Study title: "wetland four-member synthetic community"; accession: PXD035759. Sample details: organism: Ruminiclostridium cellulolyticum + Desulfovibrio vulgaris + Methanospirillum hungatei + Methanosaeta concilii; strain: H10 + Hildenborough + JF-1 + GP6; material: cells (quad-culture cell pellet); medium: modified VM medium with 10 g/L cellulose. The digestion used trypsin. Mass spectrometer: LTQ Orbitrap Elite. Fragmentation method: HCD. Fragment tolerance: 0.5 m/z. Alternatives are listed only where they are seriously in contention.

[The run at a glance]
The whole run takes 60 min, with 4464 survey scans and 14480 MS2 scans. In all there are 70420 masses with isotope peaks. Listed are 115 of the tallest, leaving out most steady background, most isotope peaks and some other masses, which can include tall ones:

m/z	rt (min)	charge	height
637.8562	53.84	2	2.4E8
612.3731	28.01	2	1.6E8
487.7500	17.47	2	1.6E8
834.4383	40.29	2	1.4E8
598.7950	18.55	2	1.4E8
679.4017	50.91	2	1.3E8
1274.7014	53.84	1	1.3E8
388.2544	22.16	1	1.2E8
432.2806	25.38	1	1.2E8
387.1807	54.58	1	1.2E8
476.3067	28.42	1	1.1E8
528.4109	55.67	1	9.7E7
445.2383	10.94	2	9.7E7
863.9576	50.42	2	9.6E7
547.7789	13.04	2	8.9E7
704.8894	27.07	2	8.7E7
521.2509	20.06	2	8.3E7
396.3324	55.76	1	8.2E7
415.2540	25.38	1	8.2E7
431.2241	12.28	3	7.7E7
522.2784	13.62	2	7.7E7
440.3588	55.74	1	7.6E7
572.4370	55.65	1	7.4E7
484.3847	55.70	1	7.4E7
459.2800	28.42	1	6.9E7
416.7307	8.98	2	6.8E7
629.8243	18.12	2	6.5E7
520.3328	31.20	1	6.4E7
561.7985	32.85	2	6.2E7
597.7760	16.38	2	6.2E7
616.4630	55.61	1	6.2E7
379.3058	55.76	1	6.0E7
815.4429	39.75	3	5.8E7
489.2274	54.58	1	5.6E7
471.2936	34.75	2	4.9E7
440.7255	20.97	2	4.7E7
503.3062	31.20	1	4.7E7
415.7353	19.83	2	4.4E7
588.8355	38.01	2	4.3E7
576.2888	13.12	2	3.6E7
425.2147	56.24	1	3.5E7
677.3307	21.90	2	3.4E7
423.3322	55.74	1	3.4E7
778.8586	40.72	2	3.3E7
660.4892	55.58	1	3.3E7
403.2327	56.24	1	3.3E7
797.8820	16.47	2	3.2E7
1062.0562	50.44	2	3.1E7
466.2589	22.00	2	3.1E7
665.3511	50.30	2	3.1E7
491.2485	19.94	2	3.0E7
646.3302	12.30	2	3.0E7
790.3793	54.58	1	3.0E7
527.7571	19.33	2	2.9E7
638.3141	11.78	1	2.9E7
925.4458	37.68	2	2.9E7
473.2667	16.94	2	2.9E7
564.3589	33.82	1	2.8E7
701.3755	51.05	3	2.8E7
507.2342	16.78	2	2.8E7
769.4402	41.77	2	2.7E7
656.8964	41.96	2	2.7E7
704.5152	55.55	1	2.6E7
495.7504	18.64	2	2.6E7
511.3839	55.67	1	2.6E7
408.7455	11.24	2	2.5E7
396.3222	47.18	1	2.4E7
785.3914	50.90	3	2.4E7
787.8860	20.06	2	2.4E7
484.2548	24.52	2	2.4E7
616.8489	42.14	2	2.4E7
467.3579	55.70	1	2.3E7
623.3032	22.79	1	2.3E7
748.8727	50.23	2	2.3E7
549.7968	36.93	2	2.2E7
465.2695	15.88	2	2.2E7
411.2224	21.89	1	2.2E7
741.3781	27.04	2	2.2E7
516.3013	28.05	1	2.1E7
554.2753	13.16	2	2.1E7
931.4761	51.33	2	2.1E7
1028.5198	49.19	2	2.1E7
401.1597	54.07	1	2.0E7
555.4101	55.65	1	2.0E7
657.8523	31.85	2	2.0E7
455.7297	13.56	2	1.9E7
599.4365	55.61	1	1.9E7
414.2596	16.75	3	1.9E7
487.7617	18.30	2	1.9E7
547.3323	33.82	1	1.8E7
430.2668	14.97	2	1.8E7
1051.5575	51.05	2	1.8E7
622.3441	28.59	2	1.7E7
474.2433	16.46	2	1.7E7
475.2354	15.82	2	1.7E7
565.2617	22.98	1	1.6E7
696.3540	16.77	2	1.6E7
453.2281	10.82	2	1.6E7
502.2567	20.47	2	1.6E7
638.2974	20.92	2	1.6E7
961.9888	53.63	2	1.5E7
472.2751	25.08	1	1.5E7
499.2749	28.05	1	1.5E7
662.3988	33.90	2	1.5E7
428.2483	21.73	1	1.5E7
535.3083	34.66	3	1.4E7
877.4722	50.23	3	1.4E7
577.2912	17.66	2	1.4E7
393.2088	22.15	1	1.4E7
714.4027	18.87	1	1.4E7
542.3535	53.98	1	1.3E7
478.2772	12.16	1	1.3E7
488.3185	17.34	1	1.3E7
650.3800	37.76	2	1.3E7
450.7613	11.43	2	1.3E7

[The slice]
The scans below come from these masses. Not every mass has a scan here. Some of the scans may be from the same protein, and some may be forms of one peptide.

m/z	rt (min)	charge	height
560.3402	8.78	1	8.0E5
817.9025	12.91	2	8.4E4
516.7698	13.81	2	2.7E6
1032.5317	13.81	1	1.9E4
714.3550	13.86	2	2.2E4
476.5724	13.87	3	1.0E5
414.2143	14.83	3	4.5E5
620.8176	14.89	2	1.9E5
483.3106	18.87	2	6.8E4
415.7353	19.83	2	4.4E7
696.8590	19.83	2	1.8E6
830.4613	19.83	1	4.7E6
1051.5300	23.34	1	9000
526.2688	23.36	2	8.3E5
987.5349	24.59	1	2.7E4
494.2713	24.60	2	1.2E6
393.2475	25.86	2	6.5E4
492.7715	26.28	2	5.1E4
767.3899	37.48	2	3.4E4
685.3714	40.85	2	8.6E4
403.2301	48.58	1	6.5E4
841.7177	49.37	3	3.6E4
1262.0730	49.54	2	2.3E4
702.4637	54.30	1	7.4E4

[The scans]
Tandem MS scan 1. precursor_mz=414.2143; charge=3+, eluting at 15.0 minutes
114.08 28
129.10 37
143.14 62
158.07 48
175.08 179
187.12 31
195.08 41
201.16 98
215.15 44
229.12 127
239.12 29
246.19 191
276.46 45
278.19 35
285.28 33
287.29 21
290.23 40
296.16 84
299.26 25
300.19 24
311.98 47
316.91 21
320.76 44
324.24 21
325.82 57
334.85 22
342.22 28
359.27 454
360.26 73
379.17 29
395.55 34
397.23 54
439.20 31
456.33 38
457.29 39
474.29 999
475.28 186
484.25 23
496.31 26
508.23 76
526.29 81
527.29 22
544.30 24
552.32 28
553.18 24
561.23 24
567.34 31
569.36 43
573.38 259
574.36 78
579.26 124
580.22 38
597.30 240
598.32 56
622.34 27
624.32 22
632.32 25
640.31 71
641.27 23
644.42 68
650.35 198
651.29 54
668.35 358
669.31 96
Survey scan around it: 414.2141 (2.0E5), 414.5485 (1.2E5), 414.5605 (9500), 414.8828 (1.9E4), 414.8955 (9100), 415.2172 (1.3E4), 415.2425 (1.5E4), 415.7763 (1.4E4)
Peaks accounted for: 175.08 y(1) +R, 246.19 y(2) +A, 359.27 y(3) +L, 474.29 y(4) +D, 573.38 y(5) +V, 644.42 y(6) +A, 296.16 b(3) +TGH, 397.23 b(4) +T, 526.29 b(5) +E, 597.30 b(6) +A, 668.35 b(7) +A, 229.12 y(2)-NH3, 456.33 y(4)-H2O, 379.17 b(4)-H2O, 508.23 b(5)-H2O, 579.26 b(6)-H2O, 650.35 b(7)-H2O, 360.26 y(3) 13C, 475.28 y(4) 13C, 527.29 b(5) 13C, 574.36 y(5) 13C, 580.22 b(6)-H2O 13C, 598.32 b(6) 13C, 651.29 b(7)-H2O 13C, 669.31 b(7) 13C
Peptide matches: {"TGHTEAAVDLAR": "99%"}
From: Riboflavin biosynthesis protein RibBA (ribBA, B8I3K8)

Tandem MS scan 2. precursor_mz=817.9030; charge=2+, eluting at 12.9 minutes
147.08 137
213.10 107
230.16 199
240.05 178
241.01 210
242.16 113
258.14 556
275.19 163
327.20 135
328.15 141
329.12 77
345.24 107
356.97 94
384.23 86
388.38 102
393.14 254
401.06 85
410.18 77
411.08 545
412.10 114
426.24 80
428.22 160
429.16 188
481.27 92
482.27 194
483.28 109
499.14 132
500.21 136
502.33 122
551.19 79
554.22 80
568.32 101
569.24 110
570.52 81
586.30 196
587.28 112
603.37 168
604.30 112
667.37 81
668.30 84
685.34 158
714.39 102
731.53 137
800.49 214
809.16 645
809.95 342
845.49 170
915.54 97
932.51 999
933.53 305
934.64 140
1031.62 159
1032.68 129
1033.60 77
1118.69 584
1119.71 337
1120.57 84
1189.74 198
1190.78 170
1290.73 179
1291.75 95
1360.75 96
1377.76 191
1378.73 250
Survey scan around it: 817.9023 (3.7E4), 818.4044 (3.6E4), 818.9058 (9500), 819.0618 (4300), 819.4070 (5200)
Peaks accounted for: 147.08 y(1) +K, 275.19 y(2) +Q, 388.38 y(3) +I, 502.33 y(4) +N, 603.37 y(5) +T, 731.53 y(6) +Q, 845.49 y(7) +N, 932.51 y(8) +S, 1031.62 y(9) +V, 1118.69 y(10) +S, 1189.74 y(11) +A, 1290.73 y(12) +T, 1377.76 y(13) +S, 258.14 b(2) +QE, 345.24 b(3) +S, 604.30 b(6) +TAS, 714.39 y(6)-NH3, 240.05 b(2)-H2O, 327.20 b(3)-H2O, 328.15 b(3)-NH3, 428.22 b(4)-H2O, 429.16 b(4)-NH3, 500.21 b(5)-NH3, 586.30 b(6)-H2O, 685.34 b(7)-H2O, 230.16 a(2), 1360.75 b(13) or y(13)-NH3, 809.16 precursor-H2O(2+), 933.53 y(8) 13C, 1032.68 y(9) 13C, 1119.71 y(10) 13C, 1190.78 y(11) 13C, 1291.75 y(12) 13C
Peptide matches: {"QESTASVSNQTNIQK": "99%"}
From: Peptidoglycan-binding domain 1 protein (Ccel_2188, B8I4M6)

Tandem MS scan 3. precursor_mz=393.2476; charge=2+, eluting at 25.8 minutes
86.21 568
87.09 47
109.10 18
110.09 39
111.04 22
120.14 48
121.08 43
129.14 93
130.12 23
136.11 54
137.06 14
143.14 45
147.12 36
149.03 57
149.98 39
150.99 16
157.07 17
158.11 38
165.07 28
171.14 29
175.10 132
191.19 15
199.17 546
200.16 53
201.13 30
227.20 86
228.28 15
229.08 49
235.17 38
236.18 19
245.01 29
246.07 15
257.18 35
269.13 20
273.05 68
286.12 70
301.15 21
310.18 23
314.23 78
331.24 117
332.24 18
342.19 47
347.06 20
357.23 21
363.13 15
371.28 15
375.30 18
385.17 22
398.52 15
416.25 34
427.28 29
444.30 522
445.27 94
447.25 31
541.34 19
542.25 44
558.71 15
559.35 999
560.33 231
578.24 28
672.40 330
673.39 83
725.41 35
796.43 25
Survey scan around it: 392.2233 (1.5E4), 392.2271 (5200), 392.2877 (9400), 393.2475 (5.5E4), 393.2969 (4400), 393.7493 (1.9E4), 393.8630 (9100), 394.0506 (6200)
Peaks accounted for: 175.10 y(1) +R, 331.24 y(3) +GV, 444.30 y(4) +L, 559.35 y(5) +D, 672.40 y(6) +I, 227.20 b(2) +II, 342.19 b(3) +D, 158.11 y(1)-NH3, 257.18 y(2)-NH3, 542.25 y(5)-NH3, 199.17 a(2), 445.27 y(4) 13C, 560.33 y(5) 13C, 673.39 y(6) 13C
Peptide matches: {"IIDLGVR": "85%"}
From: CRISPR-associated endonuclease Cas9 (cas9, B8I085)

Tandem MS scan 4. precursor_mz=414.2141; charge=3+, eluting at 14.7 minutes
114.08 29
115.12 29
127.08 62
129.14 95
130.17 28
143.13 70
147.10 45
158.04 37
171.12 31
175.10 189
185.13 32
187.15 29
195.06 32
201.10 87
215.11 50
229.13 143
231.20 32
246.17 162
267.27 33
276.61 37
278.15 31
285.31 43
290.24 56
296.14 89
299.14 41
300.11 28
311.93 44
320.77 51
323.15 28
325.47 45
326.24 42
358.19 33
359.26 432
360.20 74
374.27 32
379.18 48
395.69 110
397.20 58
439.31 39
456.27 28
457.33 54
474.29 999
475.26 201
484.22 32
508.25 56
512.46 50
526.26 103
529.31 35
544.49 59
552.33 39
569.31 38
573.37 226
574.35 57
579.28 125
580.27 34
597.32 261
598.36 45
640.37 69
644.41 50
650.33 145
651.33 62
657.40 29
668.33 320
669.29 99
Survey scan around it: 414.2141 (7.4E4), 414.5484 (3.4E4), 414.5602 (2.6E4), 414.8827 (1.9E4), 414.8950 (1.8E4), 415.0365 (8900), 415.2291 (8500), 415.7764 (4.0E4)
The same precursor as scan 1 and at about the same time. The peaks in common include that scan's b(6), b(7), y(1), y(2), y(3), y(4), y(5) and y(6).
Peaks accounted for: 175.10 y(1) +R, 246.17 y(2) +A, 359.26 y(3) +L, 474.29 y(4) +D, 573.37 y(5) +V, 644.41 y(6) +A, 358.19 y(7)(2+) +A, 296.14 b(3) +TGH, 397.20 b(4) +T, 526.26 b(5) +E, 597.32 b(6) +A, 668.33 b(7) +A, 229.13 y(2)-NH3, 456.27 y(4)-H2O, 379.18 b(4)-H2O, 508.25 b(5)-H2O, 579.28 b(6)-H2O, 650.33 b(7)-H2O, 360.20 y(3) 13C, 475.26 y(4) 13C, 574.35 y(5) 13C, 580.27 b(6)-H2O 13C, 598.36 b(6) 13C, 651.33 b(7)-H2O 13C, 669.29 b(7) 13C
Peptide matches: {"TGHTEAAVDLAR": "99%"}
From: Riboflavin biosynthesis protein RibBA (ribBA, B8I3K8)

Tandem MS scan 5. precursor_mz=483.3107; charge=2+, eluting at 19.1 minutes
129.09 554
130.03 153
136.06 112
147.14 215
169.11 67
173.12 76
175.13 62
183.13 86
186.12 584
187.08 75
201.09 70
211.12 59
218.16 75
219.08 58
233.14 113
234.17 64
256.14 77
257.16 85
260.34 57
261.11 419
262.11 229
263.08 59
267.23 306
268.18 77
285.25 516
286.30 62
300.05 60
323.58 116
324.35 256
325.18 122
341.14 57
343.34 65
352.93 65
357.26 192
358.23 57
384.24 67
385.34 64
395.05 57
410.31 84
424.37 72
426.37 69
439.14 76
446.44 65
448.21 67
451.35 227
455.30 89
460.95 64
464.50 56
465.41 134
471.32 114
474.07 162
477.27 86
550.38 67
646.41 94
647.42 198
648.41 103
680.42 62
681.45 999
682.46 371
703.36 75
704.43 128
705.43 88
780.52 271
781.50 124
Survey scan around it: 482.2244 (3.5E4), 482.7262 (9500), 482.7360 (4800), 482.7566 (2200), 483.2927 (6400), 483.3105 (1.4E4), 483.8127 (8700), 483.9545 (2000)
Peaks accounted for: 147.14 y(1) +K, 260.34 y(2) +L, 357.26 y(3) +P, 471.32 y(4) +N, 681.45 y(6) +PL, 780.52 y(7) +V, 186.12 b(2) +GK, 285.25 b(3) +V, 410.31 b(8)(2+), 129.09 y(1)-H2O, 169.11 b(2)-NH3, 267.23 b(3)-H2O, 477.27 b(5)-H2O, 257.16 a(3), 358.23 y(3) 13C, 682.46 y(6) 13C, 781.50 y(7) 13C
Peptide matches: {"GKVPLNPLK": "99%"}
From: Peptidoglycan-binding domain 1 protein (Ccel_2188, B8I4M6)

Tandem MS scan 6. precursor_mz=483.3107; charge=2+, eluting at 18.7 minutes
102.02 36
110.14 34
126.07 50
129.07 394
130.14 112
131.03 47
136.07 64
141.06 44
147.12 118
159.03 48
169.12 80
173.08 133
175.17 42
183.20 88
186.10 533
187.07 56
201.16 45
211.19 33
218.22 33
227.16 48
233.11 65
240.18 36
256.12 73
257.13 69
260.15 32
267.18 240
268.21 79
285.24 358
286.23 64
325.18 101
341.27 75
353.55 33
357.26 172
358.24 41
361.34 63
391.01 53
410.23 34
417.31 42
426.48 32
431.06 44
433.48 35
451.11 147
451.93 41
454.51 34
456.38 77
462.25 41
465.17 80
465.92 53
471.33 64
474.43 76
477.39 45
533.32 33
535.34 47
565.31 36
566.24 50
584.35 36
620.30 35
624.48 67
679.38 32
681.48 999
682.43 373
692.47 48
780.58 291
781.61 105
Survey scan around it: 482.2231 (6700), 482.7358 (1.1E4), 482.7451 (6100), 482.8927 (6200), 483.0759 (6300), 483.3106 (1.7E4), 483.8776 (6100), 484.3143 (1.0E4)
Same precursor as scan 5 and at about the same time. Shared peaks include that scan's b(2), b(3), y(1), y(2), y(3), y(4), y(6) and y(7).
Peaks accounted for: 147.12 y(1) +K, 260.15 y(2) +L, 357.26 y(3) +P, 471.33 y(4) +N, 584.35 y(5) +L, 681.48 y(6) +P, 780.58 y(7) +V, 186.10 b(2) +GK, 285.24 b(3) +V, 129.07 y(1)-H2O, 169.12 b(2)-NH3, 267.18 b(3)-H2O, 477.39 b(5)-H2O, 358.24 y(3) 13C, 682.43 y(6) 13C, 781.61 y(7) 13C
Peptide matches: {"GKVPLNPLK": "99%"}
From: Peptidoglycan-binding domain 1 protein (Ccel_2188, B8I4M6)

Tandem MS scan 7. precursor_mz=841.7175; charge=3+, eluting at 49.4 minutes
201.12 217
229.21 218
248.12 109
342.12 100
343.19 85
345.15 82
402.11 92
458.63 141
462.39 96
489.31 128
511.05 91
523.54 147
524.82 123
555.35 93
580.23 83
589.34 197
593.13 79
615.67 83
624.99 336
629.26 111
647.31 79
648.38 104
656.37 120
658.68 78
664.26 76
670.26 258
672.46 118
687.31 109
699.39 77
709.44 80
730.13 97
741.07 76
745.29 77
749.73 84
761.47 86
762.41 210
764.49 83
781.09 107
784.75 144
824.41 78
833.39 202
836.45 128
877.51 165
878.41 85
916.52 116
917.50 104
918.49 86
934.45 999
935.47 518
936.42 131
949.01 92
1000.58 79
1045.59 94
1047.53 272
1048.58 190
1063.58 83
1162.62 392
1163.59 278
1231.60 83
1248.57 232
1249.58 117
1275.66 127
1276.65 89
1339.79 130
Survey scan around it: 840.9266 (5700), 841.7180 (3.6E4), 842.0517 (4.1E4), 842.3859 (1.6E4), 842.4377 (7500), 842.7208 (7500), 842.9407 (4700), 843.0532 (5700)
Peaks accounted for: 248.12 y(2) +TK, 462.39 y(4) +DV, 648.38 y(6) +GE, 877.51 y(8) +DN, 1047.53 y(10) +IG, 1162.62 y(11) +D, 1275.66 y(12) +L, 229.21 b(2) +DL, 342.12 b(3) +L, 489.31 b(4) +M(ox), 647.31 b(6) +SA, 833.39 b(8) +DA, 1063.58 b(10) +TE, 1248.57 b(12) +NA, 624.99 b(12)(2+), 1045.59 b(10)-H2O, 1231.60 b(12)-NH3, 672.46 b(13)-H2O(2+), 201.12 a(2), 629.26 b(6)-H2O or y(12)-H2O(2+), 762.41 y(7) or b(7), 916.52 b(9)-H2O or y(9)-H2O, 934.45 y(9) or b(9), 878.41 y(8) 13C, 1048.58 y(10) 13C, 1163.59 y(11) 13C, 1249.58 b(12) 13C, 1276.65 y(12) 13C
Peptide matches: {"DLLM(ox)SADATENALDIGDNGEDVTK": "99%"}
From: Peptidoglycan-binding domain 1 protein (Ccel_2188, B8I4M6)

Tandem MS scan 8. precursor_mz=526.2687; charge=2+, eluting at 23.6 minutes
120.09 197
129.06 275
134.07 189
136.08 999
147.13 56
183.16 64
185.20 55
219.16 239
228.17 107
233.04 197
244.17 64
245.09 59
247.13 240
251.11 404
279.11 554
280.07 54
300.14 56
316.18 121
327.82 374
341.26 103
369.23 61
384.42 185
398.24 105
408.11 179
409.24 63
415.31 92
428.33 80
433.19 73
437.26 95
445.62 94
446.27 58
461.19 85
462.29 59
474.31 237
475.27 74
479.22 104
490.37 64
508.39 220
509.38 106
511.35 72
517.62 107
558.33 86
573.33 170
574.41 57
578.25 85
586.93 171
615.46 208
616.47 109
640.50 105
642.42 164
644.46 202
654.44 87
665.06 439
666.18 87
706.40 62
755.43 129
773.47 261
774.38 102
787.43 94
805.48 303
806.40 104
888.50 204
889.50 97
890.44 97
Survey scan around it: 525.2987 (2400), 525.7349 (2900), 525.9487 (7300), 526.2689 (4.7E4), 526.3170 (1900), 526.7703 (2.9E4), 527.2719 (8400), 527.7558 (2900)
Peaks accounted for: 134.07 y(1) +D, 247.13 y(2) +I, 474.31 y(4) +KV, 573.33 y(5) +V, 644.46 y(6) +A, 773.47 y(7) +E, 888.50 y(8) +D, 279.11 b(2) +YD, 408.11 b(3) +E, 479.22 b(4) +A, 578.25 b(5) +V, 706.40 b(6) +K, 805.48 b(7) +V, 755.43 y(7)-H2O, 461.19 b(4)-H2O, 787.43 b(7)-H2O, 251.11 a(2), 409.24 b(3) 13C, 475.27 y(4) 13C, 574.41 y(5) 13C, 774.38 y(7) 13C, 806.40 b(7) 13C, 889.50 y(8) 13C
Peptide matches: {"YDEAVKVID": "99%"}
From: NifU-like domain-containing protein (Ccel_0322, B8I5P2)

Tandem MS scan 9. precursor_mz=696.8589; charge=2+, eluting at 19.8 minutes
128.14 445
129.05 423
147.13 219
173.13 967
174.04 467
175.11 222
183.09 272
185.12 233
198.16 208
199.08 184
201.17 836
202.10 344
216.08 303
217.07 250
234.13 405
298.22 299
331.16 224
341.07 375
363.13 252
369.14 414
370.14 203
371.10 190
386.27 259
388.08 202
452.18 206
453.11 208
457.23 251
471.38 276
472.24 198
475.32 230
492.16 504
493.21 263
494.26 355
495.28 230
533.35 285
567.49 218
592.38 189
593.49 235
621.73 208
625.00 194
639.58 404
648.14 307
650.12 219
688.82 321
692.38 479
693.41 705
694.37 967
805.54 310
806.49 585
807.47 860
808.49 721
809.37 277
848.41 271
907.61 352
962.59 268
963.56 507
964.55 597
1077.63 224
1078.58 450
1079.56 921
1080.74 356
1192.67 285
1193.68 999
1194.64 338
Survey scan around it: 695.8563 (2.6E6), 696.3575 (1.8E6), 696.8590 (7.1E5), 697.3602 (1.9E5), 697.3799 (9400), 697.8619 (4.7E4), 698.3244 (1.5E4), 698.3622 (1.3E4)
Peaks accounted for: none made
Peptide matches: no reliable match

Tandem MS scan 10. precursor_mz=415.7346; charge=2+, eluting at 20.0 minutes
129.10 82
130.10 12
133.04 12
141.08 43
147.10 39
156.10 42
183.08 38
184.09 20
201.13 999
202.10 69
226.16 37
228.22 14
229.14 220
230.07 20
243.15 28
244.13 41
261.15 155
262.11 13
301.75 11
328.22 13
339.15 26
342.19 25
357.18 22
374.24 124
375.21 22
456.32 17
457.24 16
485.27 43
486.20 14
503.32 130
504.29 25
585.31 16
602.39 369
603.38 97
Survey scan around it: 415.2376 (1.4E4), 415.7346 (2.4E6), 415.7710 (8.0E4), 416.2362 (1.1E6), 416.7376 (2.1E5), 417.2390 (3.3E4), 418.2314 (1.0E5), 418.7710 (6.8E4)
Peaks accounted for: 147.10 y(1) +K, 261.15 y(2) +N, 374.24 y(3) +L, 503.32 y(4) +E, 602.39 y(5) +V, 229.14 b(2) +DI, 328.22 b(3) +V, 129.10 y(1)-H2O, 244.13 y(2)-NH3, 357.18 y(3)-NH3, 485.27 y(4)-H2O, 201.13 a(2), 375.21 y(3) 13C, 504.29 y(4) 13C, 603.38 y(5) 13C
Peptide matches: {"DIVELNK": "99%"}
From: Large ribosomal subunit protein uL29 (rpmC, B8I7Y7)

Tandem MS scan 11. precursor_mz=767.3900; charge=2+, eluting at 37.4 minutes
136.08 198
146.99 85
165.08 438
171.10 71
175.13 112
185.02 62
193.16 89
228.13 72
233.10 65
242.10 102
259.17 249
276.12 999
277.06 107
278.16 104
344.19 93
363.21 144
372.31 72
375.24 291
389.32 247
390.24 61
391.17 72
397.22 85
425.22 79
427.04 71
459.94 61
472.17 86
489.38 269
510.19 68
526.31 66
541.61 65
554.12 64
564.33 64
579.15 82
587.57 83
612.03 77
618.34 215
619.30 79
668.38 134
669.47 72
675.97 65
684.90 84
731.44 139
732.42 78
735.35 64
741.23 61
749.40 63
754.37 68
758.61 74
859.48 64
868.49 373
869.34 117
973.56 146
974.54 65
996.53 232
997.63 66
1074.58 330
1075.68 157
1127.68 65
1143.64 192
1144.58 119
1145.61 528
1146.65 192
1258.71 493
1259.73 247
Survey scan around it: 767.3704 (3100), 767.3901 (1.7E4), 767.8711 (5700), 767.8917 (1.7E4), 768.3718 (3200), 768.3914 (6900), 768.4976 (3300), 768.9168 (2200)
Peaks accounted for: 278.16 y(2) +MK, 375.24 y(3) +P, 489.38 y(4) +N, 618.34 y(5) +E, 731.44 y(6) +L, 859.48 y(7) +Q, 973.56 y(8) +N, 1074.58 y(9) +T, 1145.61 y(10) +A, 1258.71 y(11) +L, 276.12 b(2) +FQ, 389.32 b(3) +L, 1127.68 y(10)-H2O, 564.33 y(10)-H2O(2+), 684.90 y(12)-H2O(2+), 259.17 b(2)-NH3, 372.31 b(3)-NH3, 758.61 precursor-H2O(2+), 390.24 b(3) 13C, 619.30 y(5) 13C, 732.42 y(6) 13C, 974.54 y(8) 13C, 1075.68 y(9) 13C, 1146.65 y(10) 13C, 1259.73 y(11) 13C
Peptide matches: {"FQLATNQLENPMK": "99%"}
From: Large ribosomal subunit protein uL29 (rpmC, B8I7Y7)

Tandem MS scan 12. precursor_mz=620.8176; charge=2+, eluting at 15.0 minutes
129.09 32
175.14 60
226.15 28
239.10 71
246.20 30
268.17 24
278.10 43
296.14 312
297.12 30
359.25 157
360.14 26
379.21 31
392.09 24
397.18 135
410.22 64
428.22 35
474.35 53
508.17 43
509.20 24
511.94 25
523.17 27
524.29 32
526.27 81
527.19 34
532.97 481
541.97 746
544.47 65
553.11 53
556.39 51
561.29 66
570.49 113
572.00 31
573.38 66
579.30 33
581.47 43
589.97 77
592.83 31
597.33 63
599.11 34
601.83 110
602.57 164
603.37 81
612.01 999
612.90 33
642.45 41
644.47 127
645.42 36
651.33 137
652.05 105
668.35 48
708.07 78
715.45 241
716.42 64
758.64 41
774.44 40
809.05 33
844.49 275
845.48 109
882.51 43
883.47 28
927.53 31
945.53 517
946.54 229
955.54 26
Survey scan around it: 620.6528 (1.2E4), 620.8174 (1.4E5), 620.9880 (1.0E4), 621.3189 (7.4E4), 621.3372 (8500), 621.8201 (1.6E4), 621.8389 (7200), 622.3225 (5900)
The same neutral mass as scan 4, in a different charge state and at about the same time. The peaks in common include that scan's b(6), b(7), y(1), y(2), y(3), y(4), y(5) and y(6).
Peaks accounted for: 175.14 y(1) +R, 246.20 y(2) +A, 359.25 y(3) +L, 474.35 y(4) +D, 573.38 y(5) +V, 644.47 y(6) +A, 715.45 y(7) +A, 844.49 y(8) +E, 945.53 y(9) +T, 541.97 y(10)(2+) +H, 570.49 y(11)(2+) +G, 296.14 b(3) +TGH, 397.18 b(4) +T, 526.27 b(5) +E, 597.33 b(6) +A, 668.35 b(7) +A, 882.51 b(9) +VD, 556.39 y(5)-NH3, 927.53 y(9)-H2O, 532.97 y(10)-H2O(2+), 278.10 b(3)-H2O, 379.21 b(4)-H2O, 508.17 b(5)-H2O, 579.30 b(6)-H2O, 651.33 b(7)-NH3, 268.17 a(3), 612.01 precursor-H2O(2+), 360.14 y(3) 13C, 527.19 b(5) 13C, 645.42 y(6) 13C, 716.42 y(7) 13C, 845.48 y(8) 13C, 883.47 b(9) 13C, 946.54 y(9) 13C
Peptide matches: {"TGHTEAAVDLAR": "99%"}
From: Riboflavin biosynthesis protein RibBA (ribBA, B8I3K8)

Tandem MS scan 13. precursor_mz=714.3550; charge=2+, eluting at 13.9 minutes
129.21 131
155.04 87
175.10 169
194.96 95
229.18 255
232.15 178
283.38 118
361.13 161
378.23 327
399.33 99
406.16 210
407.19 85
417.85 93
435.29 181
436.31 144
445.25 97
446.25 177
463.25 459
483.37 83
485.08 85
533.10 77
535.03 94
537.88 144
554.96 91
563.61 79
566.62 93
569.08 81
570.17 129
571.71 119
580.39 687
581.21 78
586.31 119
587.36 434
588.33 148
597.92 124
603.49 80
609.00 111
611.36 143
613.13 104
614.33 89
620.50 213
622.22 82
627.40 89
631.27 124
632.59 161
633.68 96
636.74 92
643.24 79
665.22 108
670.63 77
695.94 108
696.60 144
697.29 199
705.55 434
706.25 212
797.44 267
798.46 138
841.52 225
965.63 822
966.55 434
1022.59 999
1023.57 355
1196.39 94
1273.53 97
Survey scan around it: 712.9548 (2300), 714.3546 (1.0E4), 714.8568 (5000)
Peaks accounted for: 175.10 y(1) +R, 232.15 y(2) +G, 361.13 y(3) +E, 587.36 y(5) +PE, 797.44 y(7) +PI, 399.33 y(7)(2+), 965.63 y(9) +PA, 483.37 y(9)(2+), 1022.59 y(10) +G, 580.39 y(11)(2+) +H, 1273.53 y(12) +N, 155.04 b(2) +GP, 406.16 b(4) +NH, 463.25 b(5) +G, 631.27 b(7) +PA, 841.52 b(9) +PI, 445.25 b(5)-H2O, 446.25 b(5)-NH3, 378.23 a(4), 435.29 a(5), 705.55 precursor-H2O(2+), 588.33 y(5) 13C, 798.46 y(7) 13C, 966.55 y(9) 13C, 1023.57 y(10) 13C
Peptide matches: {"GPNHGPAPIPEEGR": "99%"}
From: NifU-like domain-containing protein (Ccel_0322, B8I5P2)

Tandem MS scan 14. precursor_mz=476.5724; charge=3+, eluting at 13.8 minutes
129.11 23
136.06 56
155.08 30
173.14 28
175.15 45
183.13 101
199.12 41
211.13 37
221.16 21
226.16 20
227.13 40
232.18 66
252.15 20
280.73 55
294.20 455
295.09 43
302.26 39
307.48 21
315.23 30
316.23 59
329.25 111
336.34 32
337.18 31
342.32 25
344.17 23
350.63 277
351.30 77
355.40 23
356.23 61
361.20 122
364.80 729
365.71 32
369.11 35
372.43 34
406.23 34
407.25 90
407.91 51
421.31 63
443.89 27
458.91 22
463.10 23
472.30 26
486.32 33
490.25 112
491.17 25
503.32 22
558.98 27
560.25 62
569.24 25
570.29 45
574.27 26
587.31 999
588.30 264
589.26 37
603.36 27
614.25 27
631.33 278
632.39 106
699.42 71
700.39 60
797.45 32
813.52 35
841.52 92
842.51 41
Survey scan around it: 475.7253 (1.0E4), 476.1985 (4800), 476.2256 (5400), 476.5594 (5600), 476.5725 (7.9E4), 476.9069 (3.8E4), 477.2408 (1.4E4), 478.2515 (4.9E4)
Same neutral mass as scan 13, at another charge and at about the same time. Shared peaks include that scan's b(4), b(7), b(9), y(1), y(2), y(3), y(5) and y(7).
Peaks accounted for: 175.15 y(1) +R, 232.18 y(2) +G, 361.20 y(3) +E, 490.25 y(4) +E, 587.31 y(5) +P, 294.20 y(5)(2+), 350.63 y(6)(2+) +I, 797.45 y(7) +P, 155.08 b(2) +GP, 406.23 b(4) +NH, 560.25 b(6) +GP, 631.33 b(7) +A, 316.23 b(7)(2+), 364.80 b(8)(2+) +P, 841.52 b(9) +I, 421.31 b(9)(2+), 344.17 y(3)-NH3, 570.29 y(5)-NH3, 252.15 b(3)-NH3, 491.17 y(4) 13C, 588.30 y(5) 13C, 632.39 b(7) 13C, 842.51 b(9) 13C
Peptide matches: {"GPNHGPAPIPEEGR": "99%"}
From: NifU-like domain-containing protein (Ccel_0322, B8I5P2)

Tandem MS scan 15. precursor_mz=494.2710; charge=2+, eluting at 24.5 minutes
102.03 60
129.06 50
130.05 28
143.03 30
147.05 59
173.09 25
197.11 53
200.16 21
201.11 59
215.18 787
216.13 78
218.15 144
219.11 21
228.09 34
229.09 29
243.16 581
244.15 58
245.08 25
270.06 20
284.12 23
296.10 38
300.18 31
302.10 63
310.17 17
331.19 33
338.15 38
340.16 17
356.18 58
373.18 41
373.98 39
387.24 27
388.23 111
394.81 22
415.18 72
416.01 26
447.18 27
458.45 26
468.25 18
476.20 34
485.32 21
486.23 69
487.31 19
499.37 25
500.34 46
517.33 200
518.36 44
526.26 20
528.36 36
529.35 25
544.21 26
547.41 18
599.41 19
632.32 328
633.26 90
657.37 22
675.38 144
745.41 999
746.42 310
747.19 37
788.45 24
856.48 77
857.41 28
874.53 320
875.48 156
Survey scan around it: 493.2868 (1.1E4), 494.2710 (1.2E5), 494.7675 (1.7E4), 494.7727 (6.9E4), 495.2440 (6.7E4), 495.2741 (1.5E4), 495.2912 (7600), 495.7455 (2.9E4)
Peaks accounted for: 147.05 y(1) +K, 218.15 y(2) +A, 331.19 y(3) +I, 388.23 y(4) +G, 517.33 y(5) +E, 632.32 y(6) +D, 745.41 y(7) +I, 373.18 y(7)(2+), 874.53 y(8) +E, 243.16 b(2) +LE, 356.18 b(3) +I, 657.37 b(6) +DEG, 129.06 y(1)-H2O, 200.16 y(2)-H2O, 201.11 y(2)-NH3, 499.37 y(5)-H2O, 500.34 y(5)-NH3, 856.48 y(8)-H2O, 338.15 b(3)-H2O, 215.18 a(2), 518.36 y(5) 13C, 633.26 y(6) 13C, 746.42 y(7) 13C, 875.48 y(8) 13C
Peptide matches: {"LEIDEGIAK": "99%"}
From: Transglutaminase domain protein (Ccel_3251, B8I0Y4)

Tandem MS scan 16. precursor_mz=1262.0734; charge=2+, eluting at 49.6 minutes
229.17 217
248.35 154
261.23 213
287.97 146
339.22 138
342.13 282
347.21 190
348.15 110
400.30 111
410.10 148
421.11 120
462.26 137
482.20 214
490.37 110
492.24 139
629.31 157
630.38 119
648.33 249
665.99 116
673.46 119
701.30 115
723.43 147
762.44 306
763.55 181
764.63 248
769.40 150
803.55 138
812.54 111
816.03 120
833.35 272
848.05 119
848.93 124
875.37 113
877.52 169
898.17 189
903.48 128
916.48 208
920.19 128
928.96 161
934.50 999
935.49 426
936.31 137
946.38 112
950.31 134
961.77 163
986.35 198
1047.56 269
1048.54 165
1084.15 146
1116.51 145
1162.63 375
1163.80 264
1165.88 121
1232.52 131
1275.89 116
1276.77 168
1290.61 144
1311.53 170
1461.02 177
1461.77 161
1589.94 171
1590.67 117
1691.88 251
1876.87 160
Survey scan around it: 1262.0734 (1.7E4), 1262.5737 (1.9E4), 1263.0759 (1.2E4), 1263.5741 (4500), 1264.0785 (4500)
Same neutral mass as scan 7, in a different charge state and at about the same time. Shared peaks include scan 7's b(8), y(2), y(4), y(6), y(8), y(10), y(11) and y(12).
Peaks accounted for: 248.35 y(2) +TK, 347.21 y(3) +V, 462.26 y(4) +D, 648.33 y(6) +GE, 877.52 y(8) +DN, 1047.56 y(10) +IG, 1162.63 y(11) +D, 1275.89 y(12) +L, 1876.87 y(18), 229.17 b(2) +DL, 342.13 b(3) +L, 833.35 b(8), 629.31 b(6)-H2O, 762.44 y(7) or b(7), 916.48 b(9)-H2O or y(9)-H2O, 934.50 y(9) or b(9), 1589.94 y(15) or b(15), 1048.54 y(10) 13C, 1163.80 y(11) 13C
Peptide matches: {"DLLM(ox)SADATENALDIGDNGEDVTK": "99%"}
From: Peptidoglycan-binding domain 1 protein (Ccel_2188, B8I4M6)

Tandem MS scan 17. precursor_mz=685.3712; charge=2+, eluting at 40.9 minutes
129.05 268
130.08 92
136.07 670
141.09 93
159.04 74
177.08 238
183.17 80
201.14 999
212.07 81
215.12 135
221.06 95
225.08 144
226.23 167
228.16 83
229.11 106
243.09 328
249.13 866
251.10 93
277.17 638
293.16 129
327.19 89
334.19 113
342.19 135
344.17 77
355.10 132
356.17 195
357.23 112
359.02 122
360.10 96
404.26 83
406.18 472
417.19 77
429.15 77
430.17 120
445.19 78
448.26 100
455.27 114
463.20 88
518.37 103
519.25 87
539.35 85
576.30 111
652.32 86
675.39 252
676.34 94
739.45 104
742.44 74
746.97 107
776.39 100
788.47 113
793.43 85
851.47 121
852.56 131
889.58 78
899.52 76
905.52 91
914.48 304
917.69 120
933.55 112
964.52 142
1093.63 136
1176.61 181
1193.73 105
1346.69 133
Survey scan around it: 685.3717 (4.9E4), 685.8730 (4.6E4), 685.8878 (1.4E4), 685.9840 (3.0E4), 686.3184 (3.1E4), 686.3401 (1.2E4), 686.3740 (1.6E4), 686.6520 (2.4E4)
Peaks accounted for: 177.08 y(2) +TG, 404.26 y(4) +KV, 518.37 y(5) +N, 851.47 y(8) +GYI, 964.52 y(9) +L, 1093.63 y(10) +E, 277.17 b(2) +LY, 406.18 b(3) +E, 519.25 b(4) +L, 576.30 b(5) +G, 739.45 b(6) +Y, 852.56 b(7) +I, 1193.73 b(10) +NKV, 159.04 y(2)-H2O, 776.39 y(7)-H2O, 417.19 y(8)-H2O(2+), 1176.61 b(10)-NH3, 249.13 a(2), 136.07 immonium Y
Peptide matches: {"LYELGYINKVTG": "99%"}
From: Peptidoglycan-binding domain 1 protein (Ccel_2188, B8I4M6)

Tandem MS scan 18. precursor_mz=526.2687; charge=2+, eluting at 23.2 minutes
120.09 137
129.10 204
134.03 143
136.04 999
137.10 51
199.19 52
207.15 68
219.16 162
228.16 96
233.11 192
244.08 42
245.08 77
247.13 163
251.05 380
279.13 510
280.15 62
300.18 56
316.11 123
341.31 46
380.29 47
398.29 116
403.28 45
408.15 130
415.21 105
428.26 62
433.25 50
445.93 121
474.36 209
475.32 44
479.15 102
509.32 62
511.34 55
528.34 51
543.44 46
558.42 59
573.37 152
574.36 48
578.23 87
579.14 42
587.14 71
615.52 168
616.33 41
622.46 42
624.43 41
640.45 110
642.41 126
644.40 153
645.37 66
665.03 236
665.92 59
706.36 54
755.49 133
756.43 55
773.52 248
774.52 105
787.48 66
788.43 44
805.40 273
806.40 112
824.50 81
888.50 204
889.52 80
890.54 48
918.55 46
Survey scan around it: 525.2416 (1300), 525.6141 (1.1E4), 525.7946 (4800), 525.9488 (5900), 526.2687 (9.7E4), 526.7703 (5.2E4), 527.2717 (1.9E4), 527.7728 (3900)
The same precursor as scan 8 and at about the same time. Recurring here: scan 8's b(7), y(1), y(2), y(4), y(5), y(6), y(7) and y(8).
Peaks accounted for: 134.03 y(1) +D, 247.13 y(2) +I, 474.36 y(4) +KV, 573.37 y(5) +V, 644.40 y(6) +A, 773.52 y(7) +E, 888.50 y(8) +D, 279.13 b(2) +YD, 408.15 b(3) +E, 479.15 b(4) +A, 578.23 b(5) +V, 706.36 b(6) +K, 805.40 b(7) +V, 918.55 b(8) +I, 787.48 b(7)-H2O, 251.05 a(2), 380.29 a(3), 475.32 y(4) 13C, 574.36 y(5) 13C, 579.14 b(5) 13C, 645.37 y(6) 13C, 774.52 y(7) 13C, 806.40 b(7) 13C, 889.52 y(8) 13C
Peptide matches: {"YDEAVKVID": "99%"}
From: NifU-like domain-containing protein (Ccel_0322, B8I5P2)

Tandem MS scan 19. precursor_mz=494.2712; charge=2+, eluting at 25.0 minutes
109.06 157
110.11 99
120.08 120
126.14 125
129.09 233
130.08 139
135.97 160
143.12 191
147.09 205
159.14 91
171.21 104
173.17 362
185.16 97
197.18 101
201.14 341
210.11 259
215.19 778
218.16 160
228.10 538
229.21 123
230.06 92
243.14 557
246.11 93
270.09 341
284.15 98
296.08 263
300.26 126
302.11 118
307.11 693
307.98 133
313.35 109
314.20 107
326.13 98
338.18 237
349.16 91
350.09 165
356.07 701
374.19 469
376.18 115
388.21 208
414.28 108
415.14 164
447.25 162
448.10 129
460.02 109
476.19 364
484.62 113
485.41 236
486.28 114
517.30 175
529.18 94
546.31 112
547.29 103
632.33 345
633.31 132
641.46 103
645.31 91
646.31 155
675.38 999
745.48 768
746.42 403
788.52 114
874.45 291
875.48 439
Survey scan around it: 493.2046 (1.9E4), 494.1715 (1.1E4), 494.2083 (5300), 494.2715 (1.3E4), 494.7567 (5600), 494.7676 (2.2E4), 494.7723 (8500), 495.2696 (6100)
The same precursor as scan 15 and at about the same time. The peaks in common include that scan's b(3), y(1), y(2), y(4), y(5), y(6), y(7) and y(8).
Peaks accounted for: 147.09 y(1) +K, 218.16 y(2) +A, 388.21 y(4) +GI, 517.30 y(5) +E, 632.33 y(6) +D, 745.48 y(7) +I, 874.45 y(8) +E, 243.14 b(2) +LE, 356.07 b(3) +I, 129.09 y(1)-H2O, 201.14 y(2)-NH3, 338.18 b(3)-H2O, 215.19 a(2), 485.41 precursor-H2O(2+), 633.31 y(6) 13C, 746.42 y(7) 13C
Peptide matches: {"LEIDEGIAK": "99%"}
From: Transglutaminase domain protein (Ccel_3251, B8I0Y4)

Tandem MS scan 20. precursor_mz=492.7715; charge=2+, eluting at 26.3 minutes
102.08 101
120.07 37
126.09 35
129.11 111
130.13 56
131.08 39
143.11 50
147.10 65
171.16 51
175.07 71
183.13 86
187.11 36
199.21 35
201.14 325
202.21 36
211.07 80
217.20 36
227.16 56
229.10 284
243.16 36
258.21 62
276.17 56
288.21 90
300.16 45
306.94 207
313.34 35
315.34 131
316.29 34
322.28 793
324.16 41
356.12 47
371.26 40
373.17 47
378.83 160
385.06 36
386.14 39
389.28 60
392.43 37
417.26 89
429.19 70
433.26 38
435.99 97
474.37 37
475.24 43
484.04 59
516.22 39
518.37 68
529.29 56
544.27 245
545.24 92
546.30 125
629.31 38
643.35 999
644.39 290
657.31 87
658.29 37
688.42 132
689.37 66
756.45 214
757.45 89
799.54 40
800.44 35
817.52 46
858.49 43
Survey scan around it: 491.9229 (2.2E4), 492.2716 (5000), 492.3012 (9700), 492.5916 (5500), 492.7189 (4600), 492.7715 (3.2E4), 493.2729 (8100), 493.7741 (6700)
Peaks accounted for: 175.07 y(1) +R, 288.21 y(2) +L, 417.26 y(3) +E, 546.30 y(4) +E, 643.35 y(5) +P, 322.28 y(5)(2+), 756.45 y(6) +L, 378.83 y(6)(2+), 229.10 b(2) +EV, 529.29 y(4)-NH3, 211.07 b(2)-H2O, 324.16 b(3)-H2O, 102.08 a(1), 201.14 a(2), 644.39 y(5) 13C, 757.45 y(6) 13C
Peptide matches: {"EVLPEELR": "99%"}
From: uroporphyrinogen-III C-methyltransferase (DVU_0734, Q72E45, Nitratidesulfovibrio vulgaris)

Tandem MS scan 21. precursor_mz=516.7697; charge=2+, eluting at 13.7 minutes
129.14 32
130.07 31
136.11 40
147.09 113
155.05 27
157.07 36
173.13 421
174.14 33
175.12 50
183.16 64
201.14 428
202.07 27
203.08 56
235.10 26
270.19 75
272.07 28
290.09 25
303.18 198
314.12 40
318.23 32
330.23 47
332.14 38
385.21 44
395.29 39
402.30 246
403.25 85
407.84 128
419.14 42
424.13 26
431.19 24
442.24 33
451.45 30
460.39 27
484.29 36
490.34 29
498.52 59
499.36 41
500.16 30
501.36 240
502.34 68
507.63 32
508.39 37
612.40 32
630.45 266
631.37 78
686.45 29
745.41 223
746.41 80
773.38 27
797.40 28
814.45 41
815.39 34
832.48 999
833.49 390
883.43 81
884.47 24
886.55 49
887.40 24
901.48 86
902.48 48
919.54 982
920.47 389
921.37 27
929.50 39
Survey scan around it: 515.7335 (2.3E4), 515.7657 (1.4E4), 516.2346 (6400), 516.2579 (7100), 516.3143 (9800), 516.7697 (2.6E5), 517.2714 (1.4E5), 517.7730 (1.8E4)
Peaks accounted for: 147.09 y(1) +Q, 303.18 y(2) +R, 402.30 y(3) +V, 501.36 y(4) +V, 630.45 y(5) +E, 745.41 y(6) +D, 832.48 y(7) +S, 919.54 y(8) +S, 201.14 b(2) +IS, 403.25 b(4) +SD, 631.37 b(6) +EV, 886.55 b(8) +VR, 129.14 y(1)-H2O, 612.40 y(5)-H2O, 814.45 y(7)-H2O, 407.84 y(7)-H2O(2+), 901.48 y(8)-H2O, 183.16 b(2)-H2O, 270.19 b(3)-H2O, 173.13 a(2), 502.34 y(4) 13C, 746.41 y(6) 13C, 833.49 y(7) 13C, 887.40 b(8) 13C, 920.47 y(8) 13C
Peptide matches: {"ISSDEVVRQ": "99%"}
From: ABC transporter related (Ccel_1151, B8I008)

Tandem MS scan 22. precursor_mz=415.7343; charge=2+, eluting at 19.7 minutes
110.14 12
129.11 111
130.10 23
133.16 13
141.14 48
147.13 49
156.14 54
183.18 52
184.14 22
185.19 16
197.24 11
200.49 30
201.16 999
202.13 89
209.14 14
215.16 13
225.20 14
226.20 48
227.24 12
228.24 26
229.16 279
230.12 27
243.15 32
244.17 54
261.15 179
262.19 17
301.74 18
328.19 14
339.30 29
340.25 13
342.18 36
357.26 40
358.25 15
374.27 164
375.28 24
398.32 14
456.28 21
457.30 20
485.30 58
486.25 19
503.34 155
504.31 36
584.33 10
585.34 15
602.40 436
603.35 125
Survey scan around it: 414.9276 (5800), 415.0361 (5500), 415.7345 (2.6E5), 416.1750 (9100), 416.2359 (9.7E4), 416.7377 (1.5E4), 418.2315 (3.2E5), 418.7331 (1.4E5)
The same precursor as scan 10 and at about the same time. Recurring here: that scan's b(2), y(1), y(2), y(3), y(4) and y(5).
Peaks accounted for: 147.13 y(1) +K, 261.15 y(2) +N, 374.27 y(3) +L, 503.34 y(4) +E, 602.40 y(5) +V, 229.16 b(2) +DI, 129.11 y(1)-H2O, 244.17 y(2)-NH3, 357.26 y(3)-NH3, 485.30 y(4)-H2O, 201.16 a(2), 375.28 y(3) 13C, 504.31 y(4) 13C, 603.35 y(5) 13C
Peptide matches: {"DIVELNK": "99%"}
From: Large ribosomal subunit protein uL29 (rpmC, B8I7Y7)

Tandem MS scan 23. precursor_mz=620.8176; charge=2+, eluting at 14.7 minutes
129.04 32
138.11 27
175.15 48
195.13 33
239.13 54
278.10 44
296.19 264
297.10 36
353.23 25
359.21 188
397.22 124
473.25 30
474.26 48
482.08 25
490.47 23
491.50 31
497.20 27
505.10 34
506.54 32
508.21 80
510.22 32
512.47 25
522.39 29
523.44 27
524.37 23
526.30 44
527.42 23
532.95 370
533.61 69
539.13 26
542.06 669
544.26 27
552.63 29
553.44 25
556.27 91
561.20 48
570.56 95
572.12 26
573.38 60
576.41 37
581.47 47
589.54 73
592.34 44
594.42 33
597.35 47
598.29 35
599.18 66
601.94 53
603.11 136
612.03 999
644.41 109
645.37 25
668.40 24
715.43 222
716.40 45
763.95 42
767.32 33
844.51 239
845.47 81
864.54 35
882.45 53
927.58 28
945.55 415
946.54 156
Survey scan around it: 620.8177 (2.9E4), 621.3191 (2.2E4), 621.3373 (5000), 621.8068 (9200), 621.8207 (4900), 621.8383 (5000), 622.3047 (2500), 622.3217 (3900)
The same precursor as scan 12 and at about the same time. Recurring here: scan 12's y(4), y(5), y(6), y(7), y(8), y(9), y(10)(2+) and y(11)(2+).
Peaks accounted for: 175.15 y(1) +R, 359.21 y(3) +LA, 474.26 y(4) +D, 573.38 y(5) +V, 644.41 y(6) +A, 715.43 y(7) +A, 844.51 y(8) +E, 945.55 y(9) +T, 473.25 y(9)(2+), 542.06 y(10)(2+) +H, 570.56 y(11)(2+) +G, 296.19 b(3) +TGH, 397.22 b(4) +T, 526.30 b(5) +E, 597.35 b(6) +A, 668.40 b(7) +A, 767.32 b(8) +V, 882.45 b(9) +D, 556.27 y(5)-NH3, 927.58 y(9)-H2O, 532.95 y(10)-H2O(2+), 278.10 b(3)-H2O, 508.21 b(5)-H2O, 612.03 precursor-H2O(2+), 645.37 y(6) 13C, 716.40 y(7) 13C, 845.47 y(8) 13C, 946.54 y(9) 13C
Peptide matches: {"TGHTEAAVDLAR": "99%"}
From: Riboflavin biosynthesis protein RibBA (ribBA, B8I3K8)

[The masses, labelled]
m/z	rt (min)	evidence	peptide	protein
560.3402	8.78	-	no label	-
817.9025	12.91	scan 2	QESTASVSNQTNIQK	Peptidoglycan-binding domain 1 protein (B8I4M6)
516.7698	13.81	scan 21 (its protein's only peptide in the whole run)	ISSDEVVRQ	ABC transporter related (B8I008) (rests on one peptide)
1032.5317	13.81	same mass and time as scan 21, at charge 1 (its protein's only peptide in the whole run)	ISSDEVVRQ	ABC transporter related (B8I008) (rests on one peptide)
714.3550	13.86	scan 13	GPNHGPAPIPEEGR	NifU-like domain-containing protein (B8I5P2)
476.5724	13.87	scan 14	GPNHGPAPIPEEGR	NifU-like domain-containing protein (B8I5P2)
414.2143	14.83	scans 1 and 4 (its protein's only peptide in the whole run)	TGHTEAAVDLAR	ribBA (rests on one peptide)
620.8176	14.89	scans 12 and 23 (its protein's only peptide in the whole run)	TGHTEAAVDLAR	ribBA (rests on one peptide)
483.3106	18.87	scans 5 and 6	GKVPLNPLK	Peptidoglycan-binding domain 1 protein (B8I4M6)
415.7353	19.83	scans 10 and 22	DIVELNK	rpmC
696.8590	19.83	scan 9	no label	-
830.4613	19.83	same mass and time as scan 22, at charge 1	DIVELNK	rpmC
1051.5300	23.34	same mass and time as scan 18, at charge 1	YDEAVKVID	NifU-like domain-containing protein (B8I5P2)
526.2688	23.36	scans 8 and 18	YDEAVKVID	NifU-like domain-containing protein (B8I5P2)
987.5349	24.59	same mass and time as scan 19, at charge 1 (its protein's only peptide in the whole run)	LEIDEGIAK	Transglutaminase domain protein (B8I0Y4) (rests on one peptide)
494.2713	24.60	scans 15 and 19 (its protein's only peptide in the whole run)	LEIDEGIAK	Transglutaminase domain protein (B8I0Y4) (rests on one peptide)
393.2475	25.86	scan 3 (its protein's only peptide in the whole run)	IIDLGVR	cas9 (rests on one peptide)
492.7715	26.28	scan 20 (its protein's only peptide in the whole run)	EVLPEELR	uroporphyrinogen-III C-methyltransferase (Q72E45) (rests on one peptide)
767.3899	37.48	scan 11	FQLATNQLENPMK	rpmC
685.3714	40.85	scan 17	LYELGYINKVTG	Peptidoglycan-binding domain 1 protein (B8I4M6)
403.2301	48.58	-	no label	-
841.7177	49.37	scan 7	DLLM(ox)SADATENALDIGDNGEDVTK	Peptidoglycan-binding domain 1 protein (B8I4M6)
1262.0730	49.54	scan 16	DLLM(ox)SADATENALDIGDNGEDVTK	Peptidoglycan-binding domain 1 protein (B8I4M6)
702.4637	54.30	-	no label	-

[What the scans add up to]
- Scans 2, 5, 6, 7, 16 and 17: 4 peptides of Peptidoglycan-binding domain 1 protein (Ccel_2188, B8I4M6). These scans cover residues 64-78, 95-103, 195-206 and 308-331 of its 549 residues.
- Scans 8, 13, 14 and 18: 2 peptides of NifU-like domain-containing protein (Ccel_0322, B8I5P2). These scans cover residues 16-29 and 218-226 of its 230 residues.
- Scans 10, 11 and 22: 2 peptides of Large ribosomal subunit protein uL29 (rpmC, B8I7Y7). These scans cover residues 10-16 and 30-42 of its 67 residues.